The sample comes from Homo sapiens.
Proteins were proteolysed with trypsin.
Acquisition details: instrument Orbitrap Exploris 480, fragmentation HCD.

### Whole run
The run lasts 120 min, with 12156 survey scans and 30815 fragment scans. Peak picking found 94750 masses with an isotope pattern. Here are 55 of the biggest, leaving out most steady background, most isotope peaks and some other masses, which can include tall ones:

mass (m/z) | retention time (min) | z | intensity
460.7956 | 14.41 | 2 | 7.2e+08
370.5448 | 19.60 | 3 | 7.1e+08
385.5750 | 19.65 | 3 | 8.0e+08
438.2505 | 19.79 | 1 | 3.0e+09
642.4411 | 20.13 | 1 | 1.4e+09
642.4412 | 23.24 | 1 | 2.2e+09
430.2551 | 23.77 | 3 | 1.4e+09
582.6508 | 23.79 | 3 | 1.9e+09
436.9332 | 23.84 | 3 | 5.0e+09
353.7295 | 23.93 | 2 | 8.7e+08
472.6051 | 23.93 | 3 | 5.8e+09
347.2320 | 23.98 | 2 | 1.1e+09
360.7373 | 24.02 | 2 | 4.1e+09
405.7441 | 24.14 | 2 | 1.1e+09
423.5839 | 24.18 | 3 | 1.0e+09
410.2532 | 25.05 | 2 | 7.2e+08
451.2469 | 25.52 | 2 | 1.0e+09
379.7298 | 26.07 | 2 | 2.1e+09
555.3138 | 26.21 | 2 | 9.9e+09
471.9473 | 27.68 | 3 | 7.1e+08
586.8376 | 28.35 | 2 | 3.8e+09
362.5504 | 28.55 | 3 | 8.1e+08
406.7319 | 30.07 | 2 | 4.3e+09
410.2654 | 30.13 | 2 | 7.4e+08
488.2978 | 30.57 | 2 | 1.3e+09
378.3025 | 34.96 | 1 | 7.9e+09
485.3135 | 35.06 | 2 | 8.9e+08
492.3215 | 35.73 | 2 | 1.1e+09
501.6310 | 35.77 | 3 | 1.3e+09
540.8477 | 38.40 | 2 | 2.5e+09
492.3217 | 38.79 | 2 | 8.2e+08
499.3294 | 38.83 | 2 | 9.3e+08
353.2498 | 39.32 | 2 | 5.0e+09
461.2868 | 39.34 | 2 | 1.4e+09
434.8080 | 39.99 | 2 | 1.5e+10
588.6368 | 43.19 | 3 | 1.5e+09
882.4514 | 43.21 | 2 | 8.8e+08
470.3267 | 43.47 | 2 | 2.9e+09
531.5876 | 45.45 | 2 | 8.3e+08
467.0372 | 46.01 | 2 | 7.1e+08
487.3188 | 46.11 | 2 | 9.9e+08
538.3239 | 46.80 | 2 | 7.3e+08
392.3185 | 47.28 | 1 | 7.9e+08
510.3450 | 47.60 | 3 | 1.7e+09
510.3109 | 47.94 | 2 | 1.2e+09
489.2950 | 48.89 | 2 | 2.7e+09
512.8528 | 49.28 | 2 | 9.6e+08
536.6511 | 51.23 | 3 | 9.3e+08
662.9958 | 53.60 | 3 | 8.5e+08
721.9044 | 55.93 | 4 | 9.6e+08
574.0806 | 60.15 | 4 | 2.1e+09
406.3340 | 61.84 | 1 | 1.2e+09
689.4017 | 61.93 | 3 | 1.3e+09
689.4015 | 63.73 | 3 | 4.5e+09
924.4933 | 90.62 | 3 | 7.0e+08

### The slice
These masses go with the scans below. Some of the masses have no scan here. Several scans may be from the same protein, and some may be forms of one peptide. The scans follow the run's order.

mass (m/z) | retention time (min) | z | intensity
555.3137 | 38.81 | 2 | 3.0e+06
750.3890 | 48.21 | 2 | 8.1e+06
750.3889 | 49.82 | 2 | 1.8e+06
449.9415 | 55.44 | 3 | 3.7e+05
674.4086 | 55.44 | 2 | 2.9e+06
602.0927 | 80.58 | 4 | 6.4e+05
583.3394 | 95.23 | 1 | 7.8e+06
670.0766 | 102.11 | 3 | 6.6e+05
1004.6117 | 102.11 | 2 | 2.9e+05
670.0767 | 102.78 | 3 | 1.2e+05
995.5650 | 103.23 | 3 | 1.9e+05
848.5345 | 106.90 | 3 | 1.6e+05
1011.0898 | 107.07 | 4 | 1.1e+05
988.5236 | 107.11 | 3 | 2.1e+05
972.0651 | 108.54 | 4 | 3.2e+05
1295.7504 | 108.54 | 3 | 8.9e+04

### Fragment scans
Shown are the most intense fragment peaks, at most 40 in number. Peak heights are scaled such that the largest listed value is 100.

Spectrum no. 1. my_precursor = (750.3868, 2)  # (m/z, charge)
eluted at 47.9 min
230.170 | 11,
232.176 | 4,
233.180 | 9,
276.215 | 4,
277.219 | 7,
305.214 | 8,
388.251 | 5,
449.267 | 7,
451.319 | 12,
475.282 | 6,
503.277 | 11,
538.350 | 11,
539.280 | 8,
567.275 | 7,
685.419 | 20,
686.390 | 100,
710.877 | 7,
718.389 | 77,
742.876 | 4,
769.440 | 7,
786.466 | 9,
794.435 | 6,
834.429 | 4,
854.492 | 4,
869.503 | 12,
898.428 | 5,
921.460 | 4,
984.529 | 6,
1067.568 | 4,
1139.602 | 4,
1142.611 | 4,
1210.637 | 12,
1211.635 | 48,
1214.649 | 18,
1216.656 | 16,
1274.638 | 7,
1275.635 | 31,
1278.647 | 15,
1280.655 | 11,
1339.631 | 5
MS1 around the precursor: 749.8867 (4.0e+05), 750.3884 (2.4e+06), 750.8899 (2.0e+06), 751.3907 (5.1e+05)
Top candidate: (+304.21)-M(+15.99)DM(+15.99)TFSK(+304.21)
Posterior probability: 0.90
Protein: Apolipoprotein B-100 (APOB, P04114)
Ion assignments:
ion	m/z
y1	451.319
y2	538.350
y3	685.419
y4	786.466
b2	567.275
y4-NH3	769.440
y5-CH4SO	869.503
y6-CH4SO	984.529
b2-CH4SO	503.277
b5-CH4SO	898.428
a2	539.280
precursor-CH4SO++	718.389
intact tag	305.214

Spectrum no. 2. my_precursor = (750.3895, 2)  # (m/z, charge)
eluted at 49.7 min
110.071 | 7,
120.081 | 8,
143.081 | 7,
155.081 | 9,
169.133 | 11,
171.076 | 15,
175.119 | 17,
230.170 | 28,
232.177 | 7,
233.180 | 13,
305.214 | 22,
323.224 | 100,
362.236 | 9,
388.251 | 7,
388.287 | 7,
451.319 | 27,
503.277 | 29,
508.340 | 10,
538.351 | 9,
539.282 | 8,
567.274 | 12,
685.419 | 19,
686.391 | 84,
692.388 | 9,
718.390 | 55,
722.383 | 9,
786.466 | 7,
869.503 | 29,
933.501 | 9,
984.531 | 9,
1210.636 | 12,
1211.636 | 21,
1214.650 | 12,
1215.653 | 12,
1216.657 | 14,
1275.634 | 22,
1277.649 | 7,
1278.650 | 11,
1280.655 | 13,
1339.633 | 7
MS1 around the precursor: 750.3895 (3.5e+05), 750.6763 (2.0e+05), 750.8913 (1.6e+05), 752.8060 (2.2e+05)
The same precursor as scan 1, but 2 min later. Recurring here: scan 1's b2, y1, y2, y3 and y4.
Top candidate: (+304.21)-M(+15.99)DM(+15.99)TFSK(+304.21)
Posterior probability: 0.90
Protein: Apolipoprotein B-100 (APOB, P04114)
Ion assignments:
ion	m/z
y1	451.319
y2	538.351
y3	685.419
y4	786.466
y5	933.501
b2	567.274
y5-CH4SO	869.503
y6-CH4SO	984.531
b2-CH4SO	503.277
a2	539.282
precursor-CH4SO++	718.390
F immonium	120.081
intact tag	305.214

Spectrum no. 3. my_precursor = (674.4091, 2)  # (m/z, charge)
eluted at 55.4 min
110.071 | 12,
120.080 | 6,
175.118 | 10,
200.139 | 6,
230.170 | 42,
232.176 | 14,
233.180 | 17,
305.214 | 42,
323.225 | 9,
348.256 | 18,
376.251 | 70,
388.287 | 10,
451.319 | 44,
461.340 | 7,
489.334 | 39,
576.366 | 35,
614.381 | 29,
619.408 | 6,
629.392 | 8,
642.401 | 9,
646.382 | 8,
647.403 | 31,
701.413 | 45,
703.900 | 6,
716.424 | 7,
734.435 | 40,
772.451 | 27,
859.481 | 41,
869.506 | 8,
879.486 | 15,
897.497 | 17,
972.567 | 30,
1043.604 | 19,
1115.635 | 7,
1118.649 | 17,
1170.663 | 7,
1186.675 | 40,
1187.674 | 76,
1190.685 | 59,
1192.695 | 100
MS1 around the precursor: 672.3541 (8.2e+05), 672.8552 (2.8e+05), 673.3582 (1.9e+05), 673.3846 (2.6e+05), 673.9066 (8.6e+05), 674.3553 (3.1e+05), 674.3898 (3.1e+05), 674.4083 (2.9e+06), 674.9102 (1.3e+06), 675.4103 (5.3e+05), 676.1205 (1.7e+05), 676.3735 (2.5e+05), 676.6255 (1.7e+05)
Top candidate: (+304.21)-ALSASYK(+304.21)
Posterior probability: 0.99
Protein: Apolipoprotein B-100 (APOB, P04114)
Ion assignments:
ion	m/z
y1	451.319
y2	614.381
y3	701.413
y4	772.451
y5	859.481
y6	972.567
b1	376.251
b2	489.334
b3	576.366
b4	647.403
b5	734.435
b6	897.497
b4-H2O	629.392
b5-H2O	716.424
b6-H2O	879.486
a1	348.256
a2	461.340
a4	619.408
a6	869.506
intact tag	305.214

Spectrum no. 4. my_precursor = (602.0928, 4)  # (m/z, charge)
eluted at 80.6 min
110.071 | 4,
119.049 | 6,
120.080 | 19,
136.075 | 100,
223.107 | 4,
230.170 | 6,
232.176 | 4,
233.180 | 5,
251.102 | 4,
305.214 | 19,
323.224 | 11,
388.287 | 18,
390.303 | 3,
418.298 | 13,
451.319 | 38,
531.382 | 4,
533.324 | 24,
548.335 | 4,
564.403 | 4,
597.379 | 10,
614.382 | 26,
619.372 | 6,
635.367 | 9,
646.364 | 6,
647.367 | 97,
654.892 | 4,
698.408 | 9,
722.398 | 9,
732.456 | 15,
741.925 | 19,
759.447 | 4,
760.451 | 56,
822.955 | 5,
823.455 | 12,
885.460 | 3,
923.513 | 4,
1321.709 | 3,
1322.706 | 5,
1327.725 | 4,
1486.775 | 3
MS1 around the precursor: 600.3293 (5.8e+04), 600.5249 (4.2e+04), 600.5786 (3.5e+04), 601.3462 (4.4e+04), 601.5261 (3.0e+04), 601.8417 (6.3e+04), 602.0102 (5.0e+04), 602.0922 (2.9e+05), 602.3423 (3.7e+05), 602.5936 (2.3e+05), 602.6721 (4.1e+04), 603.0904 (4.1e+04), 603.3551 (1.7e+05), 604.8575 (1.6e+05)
Top candidate: (+304.21)-LDNIYSSDK(+304.21)FYK(+304.21)
Posterior probability: 0.99
Protein: Apolipoprotein B-100 (APOB, P04114)
Ion assignments:
ion	m/z
y1	451.319
y2	614.382
y4++	597.379
y5++	654.892
y6++	698.408
y7++	741.925
y8++	823.455
b1	418.298
b2	533.324
b3	647.367
b4	760.451
b5	923.513
b9++	822.955
a1	390.303
a3	619.372
a4	732.456
int. YS-CO	223.107
int. YS	251.102
int. DK(+304.21)	548.335
int. SDK(+304.21)	635.367
int. SSDK(+304.21)	722.398
F immonium	120.080
Y immonium	136.075
intact tag	305.214

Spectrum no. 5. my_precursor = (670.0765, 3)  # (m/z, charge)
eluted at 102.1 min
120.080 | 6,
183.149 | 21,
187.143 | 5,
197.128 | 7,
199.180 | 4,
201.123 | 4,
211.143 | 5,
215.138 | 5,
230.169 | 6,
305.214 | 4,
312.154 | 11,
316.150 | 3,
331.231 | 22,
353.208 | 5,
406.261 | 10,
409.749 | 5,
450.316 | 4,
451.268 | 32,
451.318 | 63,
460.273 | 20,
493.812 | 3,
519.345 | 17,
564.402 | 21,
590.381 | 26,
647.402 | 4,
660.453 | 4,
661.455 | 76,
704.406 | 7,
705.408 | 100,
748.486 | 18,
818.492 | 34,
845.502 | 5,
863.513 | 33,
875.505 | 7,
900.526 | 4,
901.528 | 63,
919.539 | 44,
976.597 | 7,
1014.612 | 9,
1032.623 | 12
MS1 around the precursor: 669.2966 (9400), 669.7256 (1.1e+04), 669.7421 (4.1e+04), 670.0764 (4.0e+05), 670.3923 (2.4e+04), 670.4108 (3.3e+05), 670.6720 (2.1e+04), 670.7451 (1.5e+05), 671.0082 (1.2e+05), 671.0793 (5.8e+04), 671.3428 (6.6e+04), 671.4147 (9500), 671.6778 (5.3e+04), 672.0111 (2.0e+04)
Top candidate: (+304.21)-TLADLTLLDSPIK(+304.21)
Posterior probability: 0.99
Protein: Apolipoprotein B-100 (APOB, P04114)
Ion assignments:
ion	m/z
y1	451.318
y2	564.402
y3	661.455
y3++	331.231
y4	748.486
y5	863.513
y6	976.597
b1	406.261
b2	519.345
b3	590.381
b4	705.408
b5	818.492
b6	919.539
b7	1032.623
y5-H2O	845.502
b6-H2O	901.528
b7-H2O	1014.612
int. PI-CO	183.149
int. LT-CO	187.143
int. LT-H2O	197.128
int. PI	211.143
int. LT	215.138
int. LDS	316.150
intact tag	305.214

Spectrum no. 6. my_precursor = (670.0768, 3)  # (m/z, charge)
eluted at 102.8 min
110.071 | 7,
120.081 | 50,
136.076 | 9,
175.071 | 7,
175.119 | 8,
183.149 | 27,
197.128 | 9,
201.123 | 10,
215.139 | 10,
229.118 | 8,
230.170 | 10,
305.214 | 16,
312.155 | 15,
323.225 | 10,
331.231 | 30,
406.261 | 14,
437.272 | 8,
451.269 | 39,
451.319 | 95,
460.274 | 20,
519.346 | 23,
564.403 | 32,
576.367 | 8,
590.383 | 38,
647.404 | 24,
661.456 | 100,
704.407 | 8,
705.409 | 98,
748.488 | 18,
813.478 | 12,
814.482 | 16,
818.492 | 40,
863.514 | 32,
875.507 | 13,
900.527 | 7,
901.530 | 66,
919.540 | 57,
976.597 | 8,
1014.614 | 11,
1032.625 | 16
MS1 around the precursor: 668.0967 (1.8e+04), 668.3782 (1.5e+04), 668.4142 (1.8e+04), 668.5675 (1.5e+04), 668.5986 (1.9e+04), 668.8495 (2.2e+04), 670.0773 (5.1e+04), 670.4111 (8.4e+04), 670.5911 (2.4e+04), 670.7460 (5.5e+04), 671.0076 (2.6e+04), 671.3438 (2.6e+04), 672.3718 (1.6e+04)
Same precursor as scan 5. Shared peaks include scan 5's b7, y1, y2, y3, y3++, y4, y5 and y6.
Top candidate: (+304.21)-TLADLTLLDSPIK(+304.21)
Posterior probability: 0.99
Protein: Apolipoprotein B-100 (APOB, P04114)
Ion assignments:
ion	m/z
y1	451.319
y2	564.403
y3	661.456
y3++	331.231
y4	748.488
y5	863.514
y6	976.597
b1	406.261
b2	519.346
b3	590.383
b4	705.409
b5	818.492
b6	919.540
b7	1032.625
b6-H2O	901.530
b7-H2O	1014.614
int. LT-H2O	197.128
int. DL-CO	201.123
int. LT	215.139
int. DL	229.118
intact tag	305.214

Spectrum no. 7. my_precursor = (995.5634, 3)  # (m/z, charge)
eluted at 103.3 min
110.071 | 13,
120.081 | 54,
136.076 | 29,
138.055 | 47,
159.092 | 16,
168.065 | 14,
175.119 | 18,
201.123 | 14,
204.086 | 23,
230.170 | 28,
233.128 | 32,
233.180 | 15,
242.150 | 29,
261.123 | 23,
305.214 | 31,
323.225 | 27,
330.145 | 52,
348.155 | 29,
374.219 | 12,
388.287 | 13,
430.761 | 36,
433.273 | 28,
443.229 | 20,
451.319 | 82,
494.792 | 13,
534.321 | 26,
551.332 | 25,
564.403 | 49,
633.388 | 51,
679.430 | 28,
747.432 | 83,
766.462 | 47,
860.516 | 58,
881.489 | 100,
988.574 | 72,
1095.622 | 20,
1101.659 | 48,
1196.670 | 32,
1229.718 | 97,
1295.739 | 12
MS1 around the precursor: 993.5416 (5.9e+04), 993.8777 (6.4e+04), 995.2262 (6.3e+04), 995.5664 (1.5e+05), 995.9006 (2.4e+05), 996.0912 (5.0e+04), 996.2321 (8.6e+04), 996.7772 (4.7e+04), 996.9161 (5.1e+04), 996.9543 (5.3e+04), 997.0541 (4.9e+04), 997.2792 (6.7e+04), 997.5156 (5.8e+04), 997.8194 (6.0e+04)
Top candidate: (+304.21)-QTVNLQLQPYSLVTTLN(+0.98)SDLK(+304.21)
Posterior probability: 0.99
Protein: Apolipoprotein B-100 (APOB, P04114)
Ion assignments:
ion	m/z
y1	451.319
y2	564.403
y3	679.430
y4	766.462
y5	881.489
y7	1095.622
y8	1196.670
y9	1295.739
b1	433.273
b2	534.321
b3	633.388
b4	747.432
b5	860.516
b6	988.574
b7	1101.659
b8	1229.718
int. TV	201.123
int. PY-CO	233.128
int. LQ	242.150
int. PY	261.123
int. PYS-H2O	330.145
int. PYS	348.155
Y immonium	136.076
intact tag	305.214

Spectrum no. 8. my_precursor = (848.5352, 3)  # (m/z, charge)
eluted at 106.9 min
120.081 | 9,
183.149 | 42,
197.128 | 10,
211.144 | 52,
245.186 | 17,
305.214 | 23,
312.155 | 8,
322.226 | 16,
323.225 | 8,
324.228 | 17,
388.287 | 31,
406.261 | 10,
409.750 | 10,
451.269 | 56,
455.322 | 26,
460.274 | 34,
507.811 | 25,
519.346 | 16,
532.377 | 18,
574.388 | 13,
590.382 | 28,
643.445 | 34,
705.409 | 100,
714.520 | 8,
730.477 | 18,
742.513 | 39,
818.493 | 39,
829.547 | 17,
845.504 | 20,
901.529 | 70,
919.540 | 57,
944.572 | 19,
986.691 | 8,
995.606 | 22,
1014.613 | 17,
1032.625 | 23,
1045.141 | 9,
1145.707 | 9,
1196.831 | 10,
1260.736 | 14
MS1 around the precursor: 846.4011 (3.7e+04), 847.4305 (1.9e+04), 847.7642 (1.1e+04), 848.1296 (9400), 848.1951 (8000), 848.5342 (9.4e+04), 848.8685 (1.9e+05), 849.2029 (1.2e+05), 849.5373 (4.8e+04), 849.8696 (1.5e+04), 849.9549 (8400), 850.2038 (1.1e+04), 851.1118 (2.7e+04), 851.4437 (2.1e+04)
Compared with scan 6, the neutral mass is about 535.38 Da heavier. Recurring here: scan 6's b1, b2, b3, b4, b5, b6 and b7. Moved by the same mass: scan 6's y1 to 986.691 (y6 here), y3 to 1196.831 (y8 here).
Top candidate: (+304.21)-TLADLTLLDSPIK(+304.21)VPLLL
Posterior probability: 0.99
Protein: Apolipoprotein B-100 (APOB, P04114)
Ion assignments:
ion	m/z
y2	245.186
y4	455.322
y6	986.691
y8	1196.831
b1	406.261
b2	519.346
b3	590.382
b4	705.409
b5	818.493
b6	919.540
b7	1032.625
b8	1145.707
b9	1260.736
b13++	995.606
b14++	1045.141
b6-H2O	901.529
b7-H2O	1014.613
int. PI-CO	183.149
int. VP	197.128
int. PI	211.144
int. PLL	324.228
int. K(+304.21)V	532.377
int. PIK(+304.21)	643.445
int. SPIK(+304.21)	730.477
int. PIK(+304.21)V	742.513
intact tag	305.214

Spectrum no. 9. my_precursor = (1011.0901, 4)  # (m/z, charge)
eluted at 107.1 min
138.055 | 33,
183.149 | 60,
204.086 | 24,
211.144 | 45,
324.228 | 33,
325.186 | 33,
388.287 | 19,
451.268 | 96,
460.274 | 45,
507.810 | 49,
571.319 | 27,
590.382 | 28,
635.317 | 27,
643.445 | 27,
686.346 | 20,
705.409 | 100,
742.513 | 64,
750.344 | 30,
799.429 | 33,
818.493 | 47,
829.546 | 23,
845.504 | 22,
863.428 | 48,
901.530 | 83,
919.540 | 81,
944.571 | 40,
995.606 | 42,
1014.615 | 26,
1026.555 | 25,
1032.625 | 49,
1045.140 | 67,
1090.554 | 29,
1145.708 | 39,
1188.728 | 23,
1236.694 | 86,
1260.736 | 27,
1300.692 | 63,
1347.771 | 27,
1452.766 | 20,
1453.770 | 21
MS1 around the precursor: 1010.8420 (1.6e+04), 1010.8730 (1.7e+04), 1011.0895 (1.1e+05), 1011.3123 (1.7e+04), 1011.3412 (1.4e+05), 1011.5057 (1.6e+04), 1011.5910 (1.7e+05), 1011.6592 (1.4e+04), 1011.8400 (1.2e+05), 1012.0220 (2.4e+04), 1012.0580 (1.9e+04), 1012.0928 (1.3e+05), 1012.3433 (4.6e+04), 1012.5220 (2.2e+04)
Compared with scan 8, this peptide measures about 1497.75 Da heavier. The peaks in common include that scan's b4, b5, b6, b7, b8, b9, b13++ and b14++.
Top candidate: (+304.21)-TLADLTLLDSPIK(+304.21)VPLLLSEPINIIDALEM(+15.99)R
Posterior probability: 0.99
Protein: Apolipoprotein B-100 (APOB, P04114)
Ion assignments:
ion	m/z
y5	635.317
y6	750.344
y7	863.428
y9	1090.554
y11	1300.692
b3	590.382
b4	705.409
b5	818.493
b6	919.540
b7	1032.625
b8	1145.708
b9	1260.736
b10	1347.771
b13++	995.606
b14++	1045.140
y5-CH4SO	571.319
y6-CH4SO	686.346
y7-CH4SO	799.429
y9-CH4SO	1026.555
y11-CH4SO	1236.694
y13-CH4SO	1452.766
b6-H2O	901.530
b7-H2O	1014.615
int. PI-CO	183.149
int. PI	211.144
int. PLL	324.228
int. PIN	325.186
int. PIK(+304.21)	643.445
int. PIK(+304.21)V	742.513
y13-CH4SO iso1	1453.770

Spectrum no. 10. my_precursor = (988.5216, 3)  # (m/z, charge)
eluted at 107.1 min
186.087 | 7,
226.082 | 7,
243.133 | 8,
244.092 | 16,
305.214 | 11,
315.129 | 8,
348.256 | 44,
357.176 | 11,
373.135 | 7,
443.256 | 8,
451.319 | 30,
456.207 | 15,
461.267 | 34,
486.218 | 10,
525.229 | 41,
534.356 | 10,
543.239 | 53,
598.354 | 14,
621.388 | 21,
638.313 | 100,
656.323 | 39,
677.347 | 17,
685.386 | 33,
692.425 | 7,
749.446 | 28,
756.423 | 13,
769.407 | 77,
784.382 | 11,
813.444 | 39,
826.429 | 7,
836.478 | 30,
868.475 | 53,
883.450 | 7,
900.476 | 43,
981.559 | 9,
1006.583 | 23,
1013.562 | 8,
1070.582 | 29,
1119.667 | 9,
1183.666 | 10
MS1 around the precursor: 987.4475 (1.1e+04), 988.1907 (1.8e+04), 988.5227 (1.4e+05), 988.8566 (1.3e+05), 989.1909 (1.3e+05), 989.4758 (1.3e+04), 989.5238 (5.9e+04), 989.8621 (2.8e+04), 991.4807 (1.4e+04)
Top candidate: (+304.21)-C(+47.98)SLLVLENELNAELGLSGASM(+15.99)K(+304.21)
Posterior probability: 0.90
Protein: Apolipoprotein B-100 (APOB, P04114)
Ion assignments:
ion	m/z
y1	451.319
y2	598.354
y3	685.386
y4	756.423
y5	813.444
y6	900.476
y7	1013.562
y8	1070.582
y9	1183.666
b1	456.207
b2	543.239
b3	656.323
b4	769.407
b5	868.475
b6	981.559
y2-CH4SO	534.356
y3-CH4SO	621.388
y4-CH4SO	692.425
y5-CH4SO	749.446
y6-CH4SO	836.478
y6-NH3	883.450
y8-CH4SO	1006.583
y9-CH4SO	1119.667
b2-H2O	525.229
b3-H2O	638.313
int. NA	186.087
int. EN-H2O	226.082
int. LE	243.133
int. EN	244.092
int. NAE	315.129
int. LEN	357.176
int. ENE	373.135
int. LENE	486.218
intact tag	305.214

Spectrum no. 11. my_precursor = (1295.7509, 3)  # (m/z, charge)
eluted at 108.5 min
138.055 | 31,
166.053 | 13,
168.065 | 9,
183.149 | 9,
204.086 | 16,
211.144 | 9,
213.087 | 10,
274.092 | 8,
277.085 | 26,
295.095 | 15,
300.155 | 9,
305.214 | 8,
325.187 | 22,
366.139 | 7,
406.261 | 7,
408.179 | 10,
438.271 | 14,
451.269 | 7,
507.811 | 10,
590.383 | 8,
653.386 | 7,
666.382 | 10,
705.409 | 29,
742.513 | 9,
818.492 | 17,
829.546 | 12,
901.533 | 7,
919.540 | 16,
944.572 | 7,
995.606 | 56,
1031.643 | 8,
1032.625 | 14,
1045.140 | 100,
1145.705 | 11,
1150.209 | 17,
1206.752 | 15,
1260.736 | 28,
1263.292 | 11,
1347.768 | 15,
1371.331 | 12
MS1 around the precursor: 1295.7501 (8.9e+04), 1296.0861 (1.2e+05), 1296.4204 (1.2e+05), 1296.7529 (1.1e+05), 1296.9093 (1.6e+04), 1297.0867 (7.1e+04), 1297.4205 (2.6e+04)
Against scan 9, the neutral mass is about 156.10 Da lighter. Recurring here: scan 9's b5, b6, b7, b8, b9, b10, b13++ and b14++.
Top candidate: (+304.21)-TLADLTLLDSPIK(+304.21)VPLLLSEPINIIDALEM(+15.99)
Posterior probability: 0.99
Protein: Apolipoprotein B-100 (APOB, P04114)
Ion assignments:
ion	m/z
y1	166.053
y2	295.095
y3	408.179
b1	406.261
b3	590.383
b4	705.409
b5	818.492
b6	919.540
b7	1032.625
b8	1145.705
b9	1260.736
b10	1347.768
b13++	995.606
b14++	1045.140
b16++	1150.209
b17++	1206.752
b18++	1263.292
b20++	1371.331
y2-H2O	277.085
b6-H2O	901.533
int. PI-CO	183.149
int. PI	211.144
int. LAD	300.155
int. PIN	325.187
int. PINI	438.271
int. PLLLSE	653.386
int. PINIID	666.382
int. PIK(+304.21)V	742.513
intact tag	305.214

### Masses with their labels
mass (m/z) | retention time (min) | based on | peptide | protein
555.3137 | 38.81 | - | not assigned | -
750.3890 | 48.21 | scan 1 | (+304.21)-M(+15.99)DM(+15.99)TFSK(+304.21) | APOB
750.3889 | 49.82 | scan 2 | (+304.21)-M(+15.99)DM(+15.99)TFSK(+304.21) | APOB
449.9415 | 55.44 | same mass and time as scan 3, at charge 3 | (+304.21)-ALSASYK(+304.21) | APOB
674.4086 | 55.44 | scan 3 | (+304.21)-ALSASYK(+304.21) | APOB
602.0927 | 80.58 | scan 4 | (+304.21)-LDNIYSSDK(+304.21)FYK(+304.21) | APOB
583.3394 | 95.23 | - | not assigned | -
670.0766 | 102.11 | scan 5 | (+304.21)-TLADLTLLDSPIK(+304.21) | APOB
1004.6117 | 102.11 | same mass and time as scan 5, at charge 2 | (+304.21)-TLADLTLLDSPIK(+304.21) | APOB
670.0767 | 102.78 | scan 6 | (+304.21)-TLADLTLLDSPIK(+304.21) | APOB
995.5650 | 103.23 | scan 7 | (+304.21)-QTVNLQLQPYSLVTTLN(+0.98)SDLK(+304.21) | APOB
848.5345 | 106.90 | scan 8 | (+304.21)-TLADLTLLDSPIK(+304.21)VPLLL | APOB
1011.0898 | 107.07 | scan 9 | (+304.21)-TLADLTLLDSPIK(+304.21)VPLLLSEPINIIDALEM(+15.99)R | APOB
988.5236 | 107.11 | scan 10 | (+304.21)-C(+47.98)SLLVLENELNAELGLSGASM(+15.99)K(+304.21) | APOB
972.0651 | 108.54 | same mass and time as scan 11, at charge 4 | (+304.21)-TLADLTLLDSPIK(+304.21)VPLLLSEPINIIDALEM(+15.99) | APOB
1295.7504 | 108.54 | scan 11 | (+304.21)-TLADLTLLDSPIK(+304.21)VPLLLSEPINIIDALEM(+15.99) | APOB

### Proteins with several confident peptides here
- Scans 1, 2, 3, 4, 5, 6, 7, 8, 9, 10 and 11: 9 peptides of Apolipoprotein B-100 (APOB, P04114). These scans cover residues 1587-1593, 1662-1683, 1770-1802, 1846-1852 and 2013-2043 of its 4563 residues.